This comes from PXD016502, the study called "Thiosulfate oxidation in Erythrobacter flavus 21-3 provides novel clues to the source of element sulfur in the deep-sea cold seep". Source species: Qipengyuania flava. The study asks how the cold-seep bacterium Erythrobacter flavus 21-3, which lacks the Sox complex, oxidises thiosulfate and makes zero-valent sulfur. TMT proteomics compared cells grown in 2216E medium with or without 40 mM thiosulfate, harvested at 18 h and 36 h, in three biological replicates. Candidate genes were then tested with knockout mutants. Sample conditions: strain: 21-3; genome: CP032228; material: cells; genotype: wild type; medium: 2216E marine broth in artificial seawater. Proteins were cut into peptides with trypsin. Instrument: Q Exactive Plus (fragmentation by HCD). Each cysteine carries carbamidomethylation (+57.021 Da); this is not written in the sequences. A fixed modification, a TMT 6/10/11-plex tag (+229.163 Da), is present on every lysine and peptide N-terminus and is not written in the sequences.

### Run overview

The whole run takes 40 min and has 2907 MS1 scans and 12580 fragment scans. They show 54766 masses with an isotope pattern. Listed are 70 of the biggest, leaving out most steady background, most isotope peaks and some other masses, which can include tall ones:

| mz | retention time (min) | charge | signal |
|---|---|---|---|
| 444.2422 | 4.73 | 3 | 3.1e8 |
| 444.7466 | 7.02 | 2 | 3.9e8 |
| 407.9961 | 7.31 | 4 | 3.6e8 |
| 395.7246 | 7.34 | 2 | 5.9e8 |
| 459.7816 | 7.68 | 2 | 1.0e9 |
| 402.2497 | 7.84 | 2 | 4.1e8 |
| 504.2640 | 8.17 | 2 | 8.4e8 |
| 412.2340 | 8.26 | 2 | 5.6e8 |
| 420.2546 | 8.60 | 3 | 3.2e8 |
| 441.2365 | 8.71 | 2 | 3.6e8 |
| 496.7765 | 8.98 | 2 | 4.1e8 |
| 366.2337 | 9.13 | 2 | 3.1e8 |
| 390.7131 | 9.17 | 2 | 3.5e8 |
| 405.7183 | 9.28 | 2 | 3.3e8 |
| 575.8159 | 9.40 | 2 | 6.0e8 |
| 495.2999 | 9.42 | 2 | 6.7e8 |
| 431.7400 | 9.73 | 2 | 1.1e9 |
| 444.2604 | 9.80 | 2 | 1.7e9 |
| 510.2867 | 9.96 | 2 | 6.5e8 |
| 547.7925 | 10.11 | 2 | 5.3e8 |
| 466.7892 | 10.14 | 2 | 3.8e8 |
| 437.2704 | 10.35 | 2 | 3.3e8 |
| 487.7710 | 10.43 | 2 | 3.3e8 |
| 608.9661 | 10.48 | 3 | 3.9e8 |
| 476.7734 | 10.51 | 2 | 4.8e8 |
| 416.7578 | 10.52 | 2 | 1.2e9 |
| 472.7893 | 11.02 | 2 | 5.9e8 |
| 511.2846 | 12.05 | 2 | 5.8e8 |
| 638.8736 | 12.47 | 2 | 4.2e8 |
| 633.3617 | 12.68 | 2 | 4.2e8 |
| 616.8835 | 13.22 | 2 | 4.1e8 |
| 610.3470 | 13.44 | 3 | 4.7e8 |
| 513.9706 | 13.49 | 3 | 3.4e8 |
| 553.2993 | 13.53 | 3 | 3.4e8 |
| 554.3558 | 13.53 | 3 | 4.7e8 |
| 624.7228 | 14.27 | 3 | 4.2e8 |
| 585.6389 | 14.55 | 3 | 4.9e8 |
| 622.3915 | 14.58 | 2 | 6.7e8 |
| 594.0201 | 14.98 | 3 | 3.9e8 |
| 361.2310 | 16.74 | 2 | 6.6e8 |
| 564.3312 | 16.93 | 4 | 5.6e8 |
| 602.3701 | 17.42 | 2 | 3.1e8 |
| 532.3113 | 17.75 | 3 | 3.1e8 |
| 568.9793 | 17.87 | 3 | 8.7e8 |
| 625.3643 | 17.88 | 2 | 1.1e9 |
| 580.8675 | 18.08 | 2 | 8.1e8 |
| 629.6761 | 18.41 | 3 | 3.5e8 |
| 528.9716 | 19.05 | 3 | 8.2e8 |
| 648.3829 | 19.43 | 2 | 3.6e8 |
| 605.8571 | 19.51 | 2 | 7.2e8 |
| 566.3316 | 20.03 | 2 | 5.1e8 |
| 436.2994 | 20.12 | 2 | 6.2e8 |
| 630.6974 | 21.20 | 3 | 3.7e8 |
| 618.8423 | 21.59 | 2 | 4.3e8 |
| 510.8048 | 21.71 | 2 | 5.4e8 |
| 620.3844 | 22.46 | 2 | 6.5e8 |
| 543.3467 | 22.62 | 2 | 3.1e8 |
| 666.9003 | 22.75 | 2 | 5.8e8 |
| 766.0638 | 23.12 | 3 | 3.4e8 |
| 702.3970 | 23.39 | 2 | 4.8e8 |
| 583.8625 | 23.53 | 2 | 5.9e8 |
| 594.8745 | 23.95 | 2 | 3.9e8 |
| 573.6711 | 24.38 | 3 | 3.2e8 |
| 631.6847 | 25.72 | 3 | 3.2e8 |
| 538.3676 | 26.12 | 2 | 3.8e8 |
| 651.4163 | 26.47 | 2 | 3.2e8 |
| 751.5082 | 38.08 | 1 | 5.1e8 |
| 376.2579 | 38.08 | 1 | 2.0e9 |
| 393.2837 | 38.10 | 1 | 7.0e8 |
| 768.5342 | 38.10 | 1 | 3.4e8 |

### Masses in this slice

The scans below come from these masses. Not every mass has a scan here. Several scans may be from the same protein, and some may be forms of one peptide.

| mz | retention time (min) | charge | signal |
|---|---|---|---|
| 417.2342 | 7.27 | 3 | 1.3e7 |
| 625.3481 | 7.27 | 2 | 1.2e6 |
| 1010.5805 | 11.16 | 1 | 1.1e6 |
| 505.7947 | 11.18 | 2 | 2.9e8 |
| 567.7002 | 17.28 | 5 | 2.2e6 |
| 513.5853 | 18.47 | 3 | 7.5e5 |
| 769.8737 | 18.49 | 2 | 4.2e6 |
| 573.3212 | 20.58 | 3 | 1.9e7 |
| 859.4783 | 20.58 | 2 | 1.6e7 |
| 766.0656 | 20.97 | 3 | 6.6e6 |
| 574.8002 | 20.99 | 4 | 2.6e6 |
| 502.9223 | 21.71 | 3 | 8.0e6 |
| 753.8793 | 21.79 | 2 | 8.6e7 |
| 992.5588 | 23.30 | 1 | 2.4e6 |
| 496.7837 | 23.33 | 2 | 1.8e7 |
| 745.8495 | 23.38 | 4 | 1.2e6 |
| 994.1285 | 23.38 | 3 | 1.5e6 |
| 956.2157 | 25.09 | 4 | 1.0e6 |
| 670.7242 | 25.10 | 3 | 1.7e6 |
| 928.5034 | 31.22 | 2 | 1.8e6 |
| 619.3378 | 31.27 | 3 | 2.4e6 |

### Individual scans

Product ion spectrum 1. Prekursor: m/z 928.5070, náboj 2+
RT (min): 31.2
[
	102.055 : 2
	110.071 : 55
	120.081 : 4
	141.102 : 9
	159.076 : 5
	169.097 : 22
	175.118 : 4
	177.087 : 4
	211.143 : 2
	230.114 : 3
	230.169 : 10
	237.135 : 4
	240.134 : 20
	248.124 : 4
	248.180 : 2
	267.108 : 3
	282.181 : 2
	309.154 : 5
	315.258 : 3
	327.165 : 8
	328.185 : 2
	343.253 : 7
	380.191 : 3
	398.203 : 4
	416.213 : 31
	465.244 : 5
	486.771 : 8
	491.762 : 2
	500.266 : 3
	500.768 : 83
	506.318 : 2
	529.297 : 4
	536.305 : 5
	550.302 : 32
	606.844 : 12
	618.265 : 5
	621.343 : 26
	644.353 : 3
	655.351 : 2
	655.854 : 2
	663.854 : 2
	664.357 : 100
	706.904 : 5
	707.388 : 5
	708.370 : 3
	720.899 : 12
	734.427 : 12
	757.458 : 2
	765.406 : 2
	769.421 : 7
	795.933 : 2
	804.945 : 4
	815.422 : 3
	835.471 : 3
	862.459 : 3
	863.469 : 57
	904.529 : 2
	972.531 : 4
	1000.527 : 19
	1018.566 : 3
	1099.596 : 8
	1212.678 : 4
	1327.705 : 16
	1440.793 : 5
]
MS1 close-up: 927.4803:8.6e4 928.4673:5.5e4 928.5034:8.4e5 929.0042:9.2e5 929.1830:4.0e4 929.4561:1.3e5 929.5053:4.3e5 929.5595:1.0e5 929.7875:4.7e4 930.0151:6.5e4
Fragment annotation: y2 +SA at 177.087, y3 +A at 248.124, y5 +PA at 416.213, y6 +L at 529.297, b1 +I at 343.253, b2 +Y at 506.318, b3 +D at 621.343, b4 +I at 734.427, b5 +E at 863.469, b6 +H at 1000.527, b7 +V at 1099.596, b7++ at 550.302, b8 +L at 1212.678, b8++ at 606.844, b9 +D at 1327.705, b9++ at 664.357, b10 +L at 1440.793, b10++ at 720.899, b11++ +P at 769.421, b12++ +A at 804.945, y2-H2O at 159.076, y3-H2O at 230.114, y5-H2O at 398.203, b9-H2O++ at 655.351, b12-H2O++ at 795.933, a1 at 315.258, a5 at 835.471, a6 at 972.531, internal PA-CO at 141.102, internal PA at 169.097, internal LP at 211.143, internal HV at 237.135, internal PAA at 240.134, internal EH at 267.108, internal LPA at 282.181, internal PAAS at 327.165, internal VLD at 328.185, internal IEH at 380.191, internal HVLD at 465.244, imm E at 102.055, imm H at 110.071, tag ion at 230.169, b9-H2O++ isotope at 655.854
Proposed peptides:
1) IYDIEHVLDLPAASA (prob. 0.99)
Protein: Amidohydrolase (D0Y83_10105, A0A5P6NC76, Qipengyuania flava)

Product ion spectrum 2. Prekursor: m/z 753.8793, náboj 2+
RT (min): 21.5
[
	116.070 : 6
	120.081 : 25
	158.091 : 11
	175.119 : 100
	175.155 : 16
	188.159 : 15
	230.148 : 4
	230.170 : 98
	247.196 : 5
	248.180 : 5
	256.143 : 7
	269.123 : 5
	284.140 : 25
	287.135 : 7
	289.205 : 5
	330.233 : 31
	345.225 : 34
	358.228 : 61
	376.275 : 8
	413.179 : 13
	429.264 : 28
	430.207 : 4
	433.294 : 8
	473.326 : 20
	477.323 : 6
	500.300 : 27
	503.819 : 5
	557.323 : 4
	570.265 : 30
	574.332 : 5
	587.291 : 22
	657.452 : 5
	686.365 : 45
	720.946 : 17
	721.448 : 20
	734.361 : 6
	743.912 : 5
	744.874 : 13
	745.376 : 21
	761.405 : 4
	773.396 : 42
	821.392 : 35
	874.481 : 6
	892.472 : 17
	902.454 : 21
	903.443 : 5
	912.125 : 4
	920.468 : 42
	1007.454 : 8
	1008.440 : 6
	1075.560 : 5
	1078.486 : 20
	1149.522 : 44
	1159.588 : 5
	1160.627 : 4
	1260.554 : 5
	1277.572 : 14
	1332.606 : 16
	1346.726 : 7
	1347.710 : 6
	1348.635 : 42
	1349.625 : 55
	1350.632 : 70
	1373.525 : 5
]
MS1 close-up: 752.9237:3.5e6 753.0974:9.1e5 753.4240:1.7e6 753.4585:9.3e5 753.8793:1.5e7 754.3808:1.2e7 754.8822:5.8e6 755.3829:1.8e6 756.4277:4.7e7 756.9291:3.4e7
Fragment annotation: y1 +R at 175.119, y4 +PWE at 587.291, y5 +F at 734.361, y6 +S at 821.392, y8 +GE at 1007.454, y9 +A at 1078.486, y10 +A at 1149.522, b1 +Q at 358.228, b2 +A at 429.264, b3 +A at 500.300, b4 +G at 557.323, b5 +E at 686.365, b6 +S at 773.396, b7 +F at 920.468, y1-NH3 at 158.091, y2-NH3 at 287.135, y4-NH3 at 570.265, b7-H2O at 902.454, b7-NH3 at 903.443, a1 at 330.233, a7 at 892.472, parent-H2O++ at 744.874, internal PW-CO at 256.143, internal PW at 284.140, internal PWE at 413.179, imm F at 120.081, tag ion at 230.170, parent-H2O++ isotope at 745.376
Proposed peptides:
1) QAAGESFPWER (prob. 0.99)
Protein: S-adenosylmethionine synthase (metK, A0A5P6N859, Qipengyuania flava)

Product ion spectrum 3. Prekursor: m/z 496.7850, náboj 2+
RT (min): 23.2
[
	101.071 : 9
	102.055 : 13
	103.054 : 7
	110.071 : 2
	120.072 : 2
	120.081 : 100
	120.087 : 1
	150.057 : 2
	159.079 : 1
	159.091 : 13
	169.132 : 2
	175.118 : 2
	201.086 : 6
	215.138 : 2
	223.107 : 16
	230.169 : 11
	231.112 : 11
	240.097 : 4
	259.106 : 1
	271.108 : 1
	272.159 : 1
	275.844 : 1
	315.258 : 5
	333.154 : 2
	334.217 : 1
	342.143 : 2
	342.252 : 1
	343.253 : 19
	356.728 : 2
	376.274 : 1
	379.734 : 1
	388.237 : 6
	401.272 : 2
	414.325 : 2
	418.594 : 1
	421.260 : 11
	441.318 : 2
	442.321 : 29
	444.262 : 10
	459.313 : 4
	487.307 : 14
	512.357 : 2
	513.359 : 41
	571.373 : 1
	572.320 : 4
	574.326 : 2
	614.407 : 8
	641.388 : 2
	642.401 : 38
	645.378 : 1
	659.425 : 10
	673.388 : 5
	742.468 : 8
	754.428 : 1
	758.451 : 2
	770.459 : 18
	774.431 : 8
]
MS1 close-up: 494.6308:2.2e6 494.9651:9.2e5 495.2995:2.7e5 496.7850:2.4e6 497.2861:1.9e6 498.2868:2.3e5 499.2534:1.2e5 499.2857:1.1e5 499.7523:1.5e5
Fragment annotation: y2 +FG at 223.107, b1 +L at 343.253, b2 +V at 442.321, b3 +A at 513.359, b4 +E at 642.401, b5 +Q at 770.459, y3-H2O at 333.154, a1 at 315.258, a2 at 414.325, a4 at 614.407, a5 at 742.468, internal AE at 201.086, imm Q at 101.071, imm E at 102.055, imm F at 120.081, tag ion at 230.169
Proposed peptides:
1) LVAEQFG (prob. 0.90)
Protein: dITP/XTP pyrophosphatase (rdgB, A0A5P6NCQ3, Qipengyuania flava)

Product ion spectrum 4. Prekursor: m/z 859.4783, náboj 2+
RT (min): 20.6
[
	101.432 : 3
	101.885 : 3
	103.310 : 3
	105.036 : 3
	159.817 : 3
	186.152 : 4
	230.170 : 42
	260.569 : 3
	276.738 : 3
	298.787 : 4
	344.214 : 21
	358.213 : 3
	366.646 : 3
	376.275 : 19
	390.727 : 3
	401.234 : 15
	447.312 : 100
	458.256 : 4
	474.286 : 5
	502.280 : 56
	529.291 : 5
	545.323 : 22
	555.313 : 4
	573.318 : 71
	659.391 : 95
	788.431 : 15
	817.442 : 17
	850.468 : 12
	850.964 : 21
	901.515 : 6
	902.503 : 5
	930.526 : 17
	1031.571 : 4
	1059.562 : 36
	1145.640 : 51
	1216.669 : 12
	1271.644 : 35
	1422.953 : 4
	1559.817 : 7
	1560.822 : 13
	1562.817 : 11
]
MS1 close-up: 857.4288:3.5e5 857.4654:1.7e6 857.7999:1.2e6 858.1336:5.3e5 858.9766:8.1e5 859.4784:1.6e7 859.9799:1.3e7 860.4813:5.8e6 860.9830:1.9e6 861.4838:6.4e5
Fragment annotation: y1 +K at 376.275, y2 +A at 447.312, y4 +PD at 659.391, y5 +E at 788.431, y6 +L at 901.515, y8 +PF at 1145.640, y9 +A at 1216.669, b1 +N at 344.214, b2 +G at 401.234, b3 +T at 502.280, b4 +A at 573.318, b6 +PF at 817.442, b7 +L at 930.526, b8 +E at 1059.562, b10 +PD at 1271.644, y7-NH3 at 1031.571, b4-H2O at 555.313, a3 at 474.286, a4 at 545.323, parent-H2O++ at 850.468, parent-NH3++ at 850.964, internal PFL at 358.213, tag ion at 230.170
Proposed peptides:
1) NGTAPFLEPDAK (prob. 0.99)
Protein: S-adenosylmethionine synthase (metK, A0A5P6N859, Qipengyuania flava)

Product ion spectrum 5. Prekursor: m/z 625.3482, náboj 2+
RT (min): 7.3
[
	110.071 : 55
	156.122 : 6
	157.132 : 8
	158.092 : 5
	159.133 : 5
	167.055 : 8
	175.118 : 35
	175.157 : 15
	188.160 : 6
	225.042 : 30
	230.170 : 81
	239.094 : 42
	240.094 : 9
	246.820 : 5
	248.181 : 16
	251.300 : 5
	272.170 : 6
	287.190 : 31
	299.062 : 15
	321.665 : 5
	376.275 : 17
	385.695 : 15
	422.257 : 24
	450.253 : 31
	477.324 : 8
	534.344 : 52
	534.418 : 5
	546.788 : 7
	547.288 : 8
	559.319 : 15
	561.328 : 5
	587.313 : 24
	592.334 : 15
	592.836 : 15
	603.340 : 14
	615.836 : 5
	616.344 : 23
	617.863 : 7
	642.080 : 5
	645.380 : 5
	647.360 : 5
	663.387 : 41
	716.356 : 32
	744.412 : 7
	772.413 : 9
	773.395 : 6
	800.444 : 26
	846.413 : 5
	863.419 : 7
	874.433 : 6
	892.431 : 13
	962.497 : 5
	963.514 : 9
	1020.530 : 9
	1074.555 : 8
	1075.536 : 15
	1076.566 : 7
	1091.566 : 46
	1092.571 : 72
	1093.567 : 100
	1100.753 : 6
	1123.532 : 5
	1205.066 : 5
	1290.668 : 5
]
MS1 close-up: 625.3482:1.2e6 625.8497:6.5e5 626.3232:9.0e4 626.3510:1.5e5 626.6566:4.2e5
Fragment annotation: y1 +K at 376.275, y2 +T at 477.324, y3 +G at 534.344, y4 +E at 663.387, y5 +H at 800.444, y6 +Y at 963.514, b1 +G at 287.190, b2 +Y at 450.253, b3 +H at 587.313, b4 +E at 716.356, b6 +GT at 874.433, y4-H2O at 645.380, a2 at 422.257, a3 at 559.319, parent-H2O++ at 616.344, imm H at 110.071, tag ion at 230.170
Proposed peptides:
1) GYHEGTK (prob. 0.99)
Protein: S-adenosylmethionine synthase (metK, A0A5P6N859, Qipengyuania flava)

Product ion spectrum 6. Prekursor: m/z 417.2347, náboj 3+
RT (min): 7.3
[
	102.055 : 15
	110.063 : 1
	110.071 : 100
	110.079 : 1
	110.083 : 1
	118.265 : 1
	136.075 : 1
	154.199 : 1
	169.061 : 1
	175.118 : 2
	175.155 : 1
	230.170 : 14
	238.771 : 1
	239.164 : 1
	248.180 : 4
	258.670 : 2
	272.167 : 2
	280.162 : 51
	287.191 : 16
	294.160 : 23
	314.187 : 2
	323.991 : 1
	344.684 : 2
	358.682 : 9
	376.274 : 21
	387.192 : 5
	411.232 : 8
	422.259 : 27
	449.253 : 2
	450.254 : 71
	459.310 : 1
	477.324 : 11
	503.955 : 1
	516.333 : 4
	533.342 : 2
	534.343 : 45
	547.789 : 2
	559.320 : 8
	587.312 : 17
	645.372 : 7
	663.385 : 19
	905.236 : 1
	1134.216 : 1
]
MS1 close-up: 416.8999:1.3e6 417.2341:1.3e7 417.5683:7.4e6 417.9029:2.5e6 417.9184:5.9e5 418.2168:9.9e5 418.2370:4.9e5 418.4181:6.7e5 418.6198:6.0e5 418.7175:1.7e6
The same neutral mass as scan 5, at another charge and at about the same time. The peaks in common include that scan's b1, b2, b3, y1, y2, y3 and y4.
Fragment annotation: y1 +K at 376.274, y2 +T at 477.324, y2++ at 239.164, y3 +G at 534.343, y4 +E at 663.385, b1 +G at 287.191, b2 +Y at 450.254, b3 +H at 587.312, b3++ at 294.160, b4++ +E at 358.682, b5++ +G at 387.192, y2-H2O at 459.310, y3-H2O at 516.333, y3-H2O++ at 258.670, y4-H2O at 645.372, a2 at 422.259, a3 at 559.320, parent-H2O+++ at 411.232, imm E at 102.055, imm H at 110.071, imm Y at 136.075, tag ion at 230.170
Proposed peptides:
1) GYHEGTK (prob. 0.99)
Protein: S-adenosylmethionine synthase (metK, A0A5P6N859, Qipengyuania flava)

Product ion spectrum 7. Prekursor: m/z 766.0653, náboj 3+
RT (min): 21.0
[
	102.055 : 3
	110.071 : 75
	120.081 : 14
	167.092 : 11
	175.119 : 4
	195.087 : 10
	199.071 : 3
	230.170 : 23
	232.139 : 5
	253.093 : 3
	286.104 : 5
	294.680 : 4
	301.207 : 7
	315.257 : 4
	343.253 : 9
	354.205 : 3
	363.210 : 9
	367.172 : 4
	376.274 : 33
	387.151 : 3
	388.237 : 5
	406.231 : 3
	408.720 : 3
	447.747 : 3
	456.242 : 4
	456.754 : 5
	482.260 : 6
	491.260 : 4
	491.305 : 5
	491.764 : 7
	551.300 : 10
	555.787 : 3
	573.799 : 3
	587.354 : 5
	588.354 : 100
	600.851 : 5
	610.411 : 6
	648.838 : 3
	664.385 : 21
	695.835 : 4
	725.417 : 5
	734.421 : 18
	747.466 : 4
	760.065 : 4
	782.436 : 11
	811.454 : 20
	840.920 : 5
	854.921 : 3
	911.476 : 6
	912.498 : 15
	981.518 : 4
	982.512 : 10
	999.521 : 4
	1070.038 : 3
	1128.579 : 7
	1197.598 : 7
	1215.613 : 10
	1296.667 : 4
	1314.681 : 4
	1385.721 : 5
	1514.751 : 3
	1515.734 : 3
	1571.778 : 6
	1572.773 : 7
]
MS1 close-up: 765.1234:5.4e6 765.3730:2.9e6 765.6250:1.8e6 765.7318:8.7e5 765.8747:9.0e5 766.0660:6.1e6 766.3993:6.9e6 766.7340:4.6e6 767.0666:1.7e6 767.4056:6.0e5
Fragment annotation: y1 +K at 376.274, y2 +D at 491.305, y3 +P at 588.354, y3++ at 294.680, y4 +H at 725.417, y4++ at 363.210, y5 +G at 782.436, y6 +E at 911.476, y6++ at 456.242, y7 +A at 982.512, y7++ at 491.764, b1 +A at 301.207, b2 +S at 388.237, b3 +Y at 551.300, b4 +L at 664.385, b5 +F at 811.454, b6 +T at 912.498, b7 +S at 999.521, b8 +E at 1128.579, b9 +S at 1215.613, b10 +V at 1314.681, b11 +A at 1385.721, b12 +E at 1514.751, b13 +G at 1571.778, b14++ +H at 854.921, y4-H2O++ at 354.205, b7-H2O at 981.518, b9-H2O at 1197.598, b10-H2O at 1296.667, parent-H2O+++ at 760.065, internal GH-CO at 167.092, internal GH at 195.087, imm E at 102.055, imm H at 110.071, imm F at 120.081, tag ion at 230.170, b13 isotope at 1572.773
Proposed peptides:
1) ASYLFTSESVAEGHPDK (prob. 0.99)
Protein: S-adenosylmethionine synthase (metK, A0A5P6N859, Qipengyuania flava)

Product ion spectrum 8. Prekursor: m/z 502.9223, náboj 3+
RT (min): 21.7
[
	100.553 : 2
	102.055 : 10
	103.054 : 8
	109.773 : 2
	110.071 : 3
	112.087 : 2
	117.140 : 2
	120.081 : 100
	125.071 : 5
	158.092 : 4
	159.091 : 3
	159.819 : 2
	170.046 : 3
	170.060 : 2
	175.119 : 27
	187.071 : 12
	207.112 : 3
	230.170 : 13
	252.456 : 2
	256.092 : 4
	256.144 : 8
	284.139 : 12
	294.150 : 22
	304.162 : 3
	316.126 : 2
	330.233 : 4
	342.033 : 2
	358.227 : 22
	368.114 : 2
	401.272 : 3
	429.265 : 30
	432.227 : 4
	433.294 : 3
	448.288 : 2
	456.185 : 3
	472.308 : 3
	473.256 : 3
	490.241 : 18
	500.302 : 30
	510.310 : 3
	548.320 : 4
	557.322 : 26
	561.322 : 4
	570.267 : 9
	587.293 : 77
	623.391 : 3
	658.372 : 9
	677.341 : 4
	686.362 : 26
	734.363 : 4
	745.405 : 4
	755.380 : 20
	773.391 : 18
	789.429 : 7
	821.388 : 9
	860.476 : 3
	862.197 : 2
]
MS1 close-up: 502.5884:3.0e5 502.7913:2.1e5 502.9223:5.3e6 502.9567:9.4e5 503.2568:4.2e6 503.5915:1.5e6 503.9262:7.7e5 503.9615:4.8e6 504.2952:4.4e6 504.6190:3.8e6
The same neutral mass as scan 2, at another charge and at about the same time. The peaks in common include that scan's b3, b4, b5, b6, y1, y4, y5 and y6.
Fragment annotation: y1 +R at 175.119, y2 +E at 304.162, y3 +W at 490.241, y4 +P at 587.293, y4++ at 294.150, y5 +F at 734.363, y6 +S at 821.388, b1 +Q at 358.227, b2 +A at 429.265, b3 +A at 500.302, b4 +G at 557.322, b5 +E at 686.362, b6 +S at 773.391, y1-NH3 at 158.092, y4-NH3 at 570.267, b6-H2O at 755.380, a1 at 330.233, a2 at 401.272, a3 at 472.308, a5 at 658.372, a6 at 745.405, internal GE at 187.071, internal PW-CO at 256.144, internal PW at 284.139, internal WE at 316.126, imm E at 102.055, imm R-NH3 at 112.087, imm F at 120.081, imm W at 159.091, tag ion at 230.170
Proposed peptides:
1) QAAGESFPWER (prob. 0.99)
Protein: S-adenosylmethionine synthase (metK, A0A5P6N859, Qipengyuania flava)

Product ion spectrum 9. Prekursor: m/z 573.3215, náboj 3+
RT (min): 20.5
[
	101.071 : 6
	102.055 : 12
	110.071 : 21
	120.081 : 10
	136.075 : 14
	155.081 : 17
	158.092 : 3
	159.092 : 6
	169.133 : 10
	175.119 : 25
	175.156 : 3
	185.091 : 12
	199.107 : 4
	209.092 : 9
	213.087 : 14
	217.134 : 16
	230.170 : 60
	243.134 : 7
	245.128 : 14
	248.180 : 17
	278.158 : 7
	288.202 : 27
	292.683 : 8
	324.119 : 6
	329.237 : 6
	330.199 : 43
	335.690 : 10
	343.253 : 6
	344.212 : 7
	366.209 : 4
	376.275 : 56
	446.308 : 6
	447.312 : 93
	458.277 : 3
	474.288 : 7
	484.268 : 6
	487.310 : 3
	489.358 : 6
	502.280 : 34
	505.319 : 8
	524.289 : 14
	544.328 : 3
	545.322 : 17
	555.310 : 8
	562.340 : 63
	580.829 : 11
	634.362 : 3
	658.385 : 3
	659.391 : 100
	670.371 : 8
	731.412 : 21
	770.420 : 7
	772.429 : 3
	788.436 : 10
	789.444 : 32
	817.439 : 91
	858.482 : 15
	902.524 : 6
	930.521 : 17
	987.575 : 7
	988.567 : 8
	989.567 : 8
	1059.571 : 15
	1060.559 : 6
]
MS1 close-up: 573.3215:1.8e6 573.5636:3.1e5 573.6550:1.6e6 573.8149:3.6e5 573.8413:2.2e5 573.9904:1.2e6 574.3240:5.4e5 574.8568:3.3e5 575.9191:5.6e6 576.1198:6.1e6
The same neutral mass as scan 4, in a different charge state and at about the same time. Recurring here: that scan's b3, b6, b7, b8, y1, y2, y4 and y5.
Fragment annotation: y1 +K at 376.275, y2 +A at 447.312, y3 +D at 562.340, y4 +P at 659.391, y4++ at 330.199, y5 +E at 788.436, b1 +N at 344.212, b3 +GT at 502.280, b5 +AP at 670.371, b6 +F at 817.439, b7 +L at 930.521, b8 +E at 1059.571, y3-H2O at 544.328, y5-H2O at 770.420, b3-H2O at 484.268, b4-H2O at 555.310, a3 at 474.288, a6 at 789.444, a7 at 902.524, internal PD-CO at 185.091, internal PD at 213.087, internal PF-CO at 217.134, internal LE at 243.134, internal PF at 245.128, imm E at 102.055, imm F at 120.081, tag ion at 230.170
Proposed peptides:
1) NGTAPFLEPDAK (prob. 0.99)
Protein: S-adenosylmethionine synthase (metK, A0A5P6N859, Qipengyuania flava)

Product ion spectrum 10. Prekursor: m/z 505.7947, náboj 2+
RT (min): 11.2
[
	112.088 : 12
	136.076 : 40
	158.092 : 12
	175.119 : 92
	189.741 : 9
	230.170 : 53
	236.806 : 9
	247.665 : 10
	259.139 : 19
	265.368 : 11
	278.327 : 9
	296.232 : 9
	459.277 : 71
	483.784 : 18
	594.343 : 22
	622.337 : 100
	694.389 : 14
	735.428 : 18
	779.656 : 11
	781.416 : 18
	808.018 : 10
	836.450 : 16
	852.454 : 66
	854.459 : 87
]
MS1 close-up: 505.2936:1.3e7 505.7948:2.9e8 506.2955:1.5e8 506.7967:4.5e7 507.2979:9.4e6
Fragment annotation: y1 +R at 175.119, y6 at 694.389, b3 +SAA at 459.277, b4 +Y at 622.337, b5 +I at 735.428, y1-NH3 at 158.092, y2-NH3 at 259.139, a4 at 594.343, imm R-NH3 at 112.088, imm Y at 136.076, tag ion at 230.170
Proposed peptides:
1) SAAYITR (prob. 0.85)
Protein: S-adenosylmethionine synthase (metK, A0A5P6N859, Qipengyuania flava)

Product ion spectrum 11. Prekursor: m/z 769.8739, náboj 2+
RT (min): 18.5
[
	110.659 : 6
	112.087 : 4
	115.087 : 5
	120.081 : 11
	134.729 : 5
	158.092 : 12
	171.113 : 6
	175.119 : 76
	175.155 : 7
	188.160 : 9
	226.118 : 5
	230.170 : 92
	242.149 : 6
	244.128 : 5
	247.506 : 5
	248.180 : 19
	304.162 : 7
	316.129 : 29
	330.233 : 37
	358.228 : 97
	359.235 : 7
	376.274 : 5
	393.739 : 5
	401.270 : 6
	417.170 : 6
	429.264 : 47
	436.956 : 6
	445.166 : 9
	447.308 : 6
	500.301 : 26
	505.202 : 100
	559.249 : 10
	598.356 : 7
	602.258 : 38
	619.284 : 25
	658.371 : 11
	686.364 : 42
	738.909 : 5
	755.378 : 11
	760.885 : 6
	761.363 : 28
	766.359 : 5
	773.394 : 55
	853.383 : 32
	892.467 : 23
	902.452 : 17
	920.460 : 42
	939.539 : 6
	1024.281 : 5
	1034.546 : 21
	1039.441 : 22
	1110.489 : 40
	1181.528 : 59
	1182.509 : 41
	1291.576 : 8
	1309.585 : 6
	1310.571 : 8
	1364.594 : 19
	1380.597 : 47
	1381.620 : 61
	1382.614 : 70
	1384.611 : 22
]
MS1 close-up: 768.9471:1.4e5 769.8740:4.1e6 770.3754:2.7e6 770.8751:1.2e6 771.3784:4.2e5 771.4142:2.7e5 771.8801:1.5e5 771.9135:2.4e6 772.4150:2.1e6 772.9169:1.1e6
Compared with scan 8, the neutral mass is about 31.99 Da heavier. Recurring here: that scan's b1, b2, b3, b5, b6, y1 and y2. Shifted by that mass: scan 8's y4 to 619.284, y5 to 766.359, y6 to 853.383.
Fragment annotation: y1 +R at 175.119, y2 +E at 304.162, y4 +PW[Dioxidation] at 619.284, y5 +F at 766.359, y6 +S at 853.383, y8 +GE at 1039.441, y9 +A at 1110.489, y10 +A at 1181.528, b1 +Q at 358.228, b2 +A at 429.264, b3 +A at 500.301, b5 +GE at 686.364, b6 +S at 773.394, b7 +F at 920.460, y1-NH3 at 158.092, y3-NH3 at 505.202, y4-NH3 at 602.258, b6-H2O at 755.378, b7-H2O at 902.452, a1 at 330.233, a2 at 401.270, a5 at 658.371, a7 at 892.467, parent-NH3++ at 761.363, internal PW[Dioxidation] at 316.129, imm R-NH3 at 112.087, imm F at 120.081, tag ion at 230.170
Proposed peptides:
1) QAAGESFPW[Dioxidation]ER (prob. 0.90)
Protein: S-adenosylmethionine synthase (metK, A0A5P6N859, Qipengyuania flava)

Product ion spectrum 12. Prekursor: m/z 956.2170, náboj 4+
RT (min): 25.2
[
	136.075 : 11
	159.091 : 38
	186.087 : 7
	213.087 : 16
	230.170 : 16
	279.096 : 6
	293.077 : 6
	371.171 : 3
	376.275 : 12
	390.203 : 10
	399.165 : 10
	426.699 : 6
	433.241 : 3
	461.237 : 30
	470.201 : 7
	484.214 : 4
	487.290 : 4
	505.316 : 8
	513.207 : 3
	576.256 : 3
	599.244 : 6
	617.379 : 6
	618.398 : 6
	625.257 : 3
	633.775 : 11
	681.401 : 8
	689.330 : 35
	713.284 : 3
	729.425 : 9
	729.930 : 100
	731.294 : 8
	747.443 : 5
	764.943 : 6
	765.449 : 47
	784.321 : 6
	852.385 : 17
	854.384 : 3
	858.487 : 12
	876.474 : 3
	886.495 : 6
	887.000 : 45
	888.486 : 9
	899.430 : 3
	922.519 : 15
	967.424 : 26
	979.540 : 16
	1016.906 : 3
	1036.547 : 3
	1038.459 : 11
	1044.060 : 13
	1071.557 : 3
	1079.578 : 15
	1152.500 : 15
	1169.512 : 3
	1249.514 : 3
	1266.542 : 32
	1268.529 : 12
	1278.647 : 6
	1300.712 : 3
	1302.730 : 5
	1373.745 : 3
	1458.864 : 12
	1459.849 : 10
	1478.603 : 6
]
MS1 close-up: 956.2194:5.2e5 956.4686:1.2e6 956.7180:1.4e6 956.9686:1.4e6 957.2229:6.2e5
Fragment annotation: y1 +K at 376.275, y2 +E at 505.316, y3 +I at 618.398, y4 +E at 747.443, y5 +E at 876.474, y6++ +K at 617.379, y8++ +GA at 681.401, y9 +P at 1458.864, y9++ at 729.930, y10++ +A at 765.449, y11++ +W at 858.487, y12++ +G at 887.000, y13++ +A at 922.519, y14++ +N at 979.540, y15++ +E at 1044.060, y16++ +A at 1079.578, y19++ +PDW at 1278.647, b1 +C at 390.203, b2 +A at 461.237, b4 +PM at 689.330, b5 +Y at 852.385, b6 +D at 967.424, b7 +A at 1038.459, b8 +N at 1152.500, b9 +N at 1266.542, b11 +PD at 1478.603, y4-H2O at 729.425, b9-NH3 at 1249.514, a2 at 433.241, internal AN at 186.087, internal PD at 213.087, internal YD at 279.096, internal PDW at 399.165, internal PDWA at 470.201, internal NPDW at 513.207, internal PDWAE at 599.244, internal PDWAEN at 713.284, imm Y at 136.075, imm W at 159.091, tag ion at 230.170
Proposed peptides:
1) CAPMYDANNPDWAENAGWAPGAKEEIEK (prob. 0.99)
Protein: S-adenosylmethionine synthase (metK, A0A5P6N859, Qipengyuania flava)

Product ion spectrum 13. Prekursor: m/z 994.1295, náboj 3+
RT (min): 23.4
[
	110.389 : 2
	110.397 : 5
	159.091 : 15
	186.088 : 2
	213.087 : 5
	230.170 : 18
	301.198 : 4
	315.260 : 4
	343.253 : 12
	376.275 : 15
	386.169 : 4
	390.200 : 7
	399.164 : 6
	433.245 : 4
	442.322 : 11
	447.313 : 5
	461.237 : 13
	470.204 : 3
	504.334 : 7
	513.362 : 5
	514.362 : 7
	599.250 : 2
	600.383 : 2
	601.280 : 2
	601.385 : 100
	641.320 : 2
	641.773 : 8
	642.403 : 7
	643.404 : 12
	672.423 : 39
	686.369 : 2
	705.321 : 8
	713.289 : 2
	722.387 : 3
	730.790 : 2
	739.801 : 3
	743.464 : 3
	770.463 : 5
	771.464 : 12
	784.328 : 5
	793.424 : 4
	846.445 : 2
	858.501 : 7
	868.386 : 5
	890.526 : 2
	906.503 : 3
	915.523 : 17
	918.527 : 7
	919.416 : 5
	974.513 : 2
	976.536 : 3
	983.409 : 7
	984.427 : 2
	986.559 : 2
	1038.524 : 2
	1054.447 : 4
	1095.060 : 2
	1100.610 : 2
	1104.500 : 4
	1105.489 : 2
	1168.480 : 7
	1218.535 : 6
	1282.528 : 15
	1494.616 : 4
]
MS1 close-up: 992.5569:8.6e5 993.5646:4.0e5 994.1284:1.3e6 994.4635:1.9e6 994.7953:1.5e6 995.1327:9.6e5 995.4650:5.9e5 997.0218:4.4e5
Against scan 12, this peptide measures about 841.47 Da lighter. The peaks in common include that scan's b1, b2 and y1.
Fragment annotation: y1 +K at 376.275, y2 +A at 447.313, y3 +G at 504.334, y4 +P at 601.385, y4++ at 301.198, y5 +A at 672.423, y6 +W at 858.501, y7 +G at 915.523, y8 +A at 986.559, y9 +N at 1100.610, b1 +C at 390.200, b2 +A at 461.237, b4 +PM[Oxidation] at 705.321, b5 +Y at 868.386, b6 +D at 983.409, b7 +A at 1054.447, b9 +NN at 1282.528, b11 +PD at 1494.616, b6-CH4SO at 919.416, b8-CH4SO at 1104.500, b9-CH4SO at 1218.535, a2 at 433.245, internal AN at 186.088, internal PD at 213.087, internal AENA at 386.169, internal PDW at 399.164, internal PDWA at 470.204, internal PDWAEN at 713.289, imm W at 159.091, tag ion at 230.170
Proposed peptides:
1) CAPM[Oxidation]YDANNPDWAENAGWAPGAK (prob. 0.99)
Protein: S-adenosylmethionine synthase (metK, A0A5P6N859, Qipengyuania flava)

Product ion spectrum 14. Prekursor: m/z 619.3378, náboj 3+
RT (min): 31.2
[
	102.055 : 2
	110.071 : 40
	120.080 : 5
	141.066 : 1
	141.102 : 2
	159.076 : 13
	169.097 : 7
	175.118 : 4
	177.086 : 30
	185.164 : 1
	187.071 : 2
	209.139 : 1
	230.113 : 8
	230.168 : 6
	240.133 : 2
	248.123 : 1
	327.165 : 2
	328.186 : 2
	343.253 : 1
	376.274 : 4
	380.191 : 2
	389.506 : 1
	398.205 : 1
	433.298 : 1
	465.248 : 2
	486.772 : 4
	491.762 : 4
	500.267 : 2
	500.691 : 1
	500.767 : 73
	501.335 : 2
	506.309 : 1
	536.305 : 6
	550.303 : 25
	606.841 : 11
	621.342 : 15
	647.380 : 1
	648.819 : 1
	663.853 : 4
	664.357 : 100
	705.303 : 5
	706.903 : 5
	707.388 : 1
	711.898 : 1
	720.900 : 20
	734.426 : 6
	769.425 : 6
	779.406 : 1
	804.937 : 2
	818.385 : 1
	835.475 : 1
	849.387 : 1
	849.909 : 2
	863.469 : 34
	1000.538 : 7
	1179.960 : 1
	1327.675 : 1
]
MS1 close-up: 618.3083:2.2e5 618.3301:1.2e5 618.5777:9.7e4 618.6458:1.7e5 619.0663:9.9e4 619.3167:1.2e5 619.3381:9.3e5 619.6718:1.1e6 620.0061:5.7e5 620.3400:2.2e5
Same neutral mass as scan 1, in a different charge state and at about the same time. The peaks in common include that scan's b7++, b8++, b9++, b10++, b11++, b12++, y2 and y3.
Fragment annotation: y2 +SA at 177.086, y3 +A at 248.123, b1 +I at 343.253, b3 +YD at 621.342, b4 +I at 734.426, b5 +E at 863.469, b6++ +H at 500.767, b7++ +V at 550.303, b8++ +L at 606.841, b9++ +D at 664.357, b10++ +L at 720.900, b11++ +P at 769.425, b12++ +A at 804.937, y2-H2O at 159.076, y3-H2O at 230.113, y5-H2O at 398.205, b6-H2O++ at 491.762, b10-H2O++ at 711.898, a5 at 835.475, internal PA-CO at 141.102, internal PA at 169.097, internal PAA at 240.133, internal PAAS at 327.165, internal VLD at 328.186, internal IEH at 380.191, internal HVLD at 465.248, imm E at 102.055, imm H at 110.071, tag ion at 230.168
Proposed peptides:
1) IYDIEHVLDLPAASA (prob. 0.99)
Protein: Amidohydrolase (D0Y83_10105, A0A5P6NC76, Qipengyuania flava)

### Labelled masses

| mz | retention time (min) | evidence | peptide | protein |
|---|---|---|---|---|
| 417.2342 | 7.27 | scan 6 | GYHEGTK | metK |
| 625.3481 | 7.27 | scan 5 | GYHEGTK | metK |
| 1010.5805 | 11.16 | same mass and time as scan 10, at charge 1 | SAAYITR | metK |
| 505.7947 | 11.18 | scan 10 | SAAYITR | metK |
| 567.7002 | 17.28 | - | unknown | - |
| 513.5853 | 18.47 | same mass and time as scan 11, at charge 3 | QAAGESFPW[Dioxidation]ER | metK |
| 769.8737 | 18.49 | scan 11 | QAAGESFPW[Dioxidation]ER | metK |
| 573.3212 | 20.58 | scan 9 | NGTAPFLEPDAK | metK |
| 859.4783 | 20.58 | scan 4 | NGTAPFLEPDAK | metK |
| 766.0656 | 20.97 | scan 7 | ASYLFTSESVAEGHPDK | metK |
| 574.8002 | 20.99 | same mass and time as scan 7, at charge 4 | ASYLFTSESVAEGHPDK | metK |
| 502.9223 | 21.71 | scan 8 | QAAGESFPWER | metK |
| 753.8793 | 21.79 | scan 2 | QAAGESFPWER | metK |
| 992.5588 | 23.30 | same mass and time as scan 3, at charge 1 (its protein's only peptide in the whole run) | LVAEQFG | rdgB (rests on one peptide) |
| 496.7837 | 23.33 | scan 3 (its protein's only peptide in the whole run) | LVAEQFG | rdgB (rests on one peptide) |
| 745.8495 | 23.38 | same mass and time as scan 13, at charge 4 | CAPM[Oxidation]YDANNPDWAENAGWAPGAK | metK |
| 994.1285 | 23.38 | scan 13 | CAPM[Oxidation]YDANNPDWAENAGWAPGAK | metK |
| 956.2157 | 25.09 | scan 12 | CAPMYDANNPDWAENAGWAPGAKEEIEK | metK |
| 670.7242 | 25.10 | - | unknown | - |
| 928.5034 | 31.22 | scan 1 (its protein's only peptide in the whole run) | IYDIEHVLDLPAASA | Amidohydrolase (A0A5P6NC76) (rests on one peptide) |
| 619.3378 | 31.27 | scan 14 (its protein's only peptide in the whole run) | IYDIEHVLDLPAASA | Amidohydrolase (A0A5P6NC76) (rests on one peptide) |

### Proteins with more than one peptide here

- Scans 2, 4, 5, 6, 7, 8, 9, 10, 11, 12 and 13: 7 peptides of S-adenosylmethionine synthase (metK, A0A5P6N859, Qipengyuania flava). These scans cover residues 3-19, 60-87, 173-184, 211-217, 295-301 and 390-400 of its 412 residues.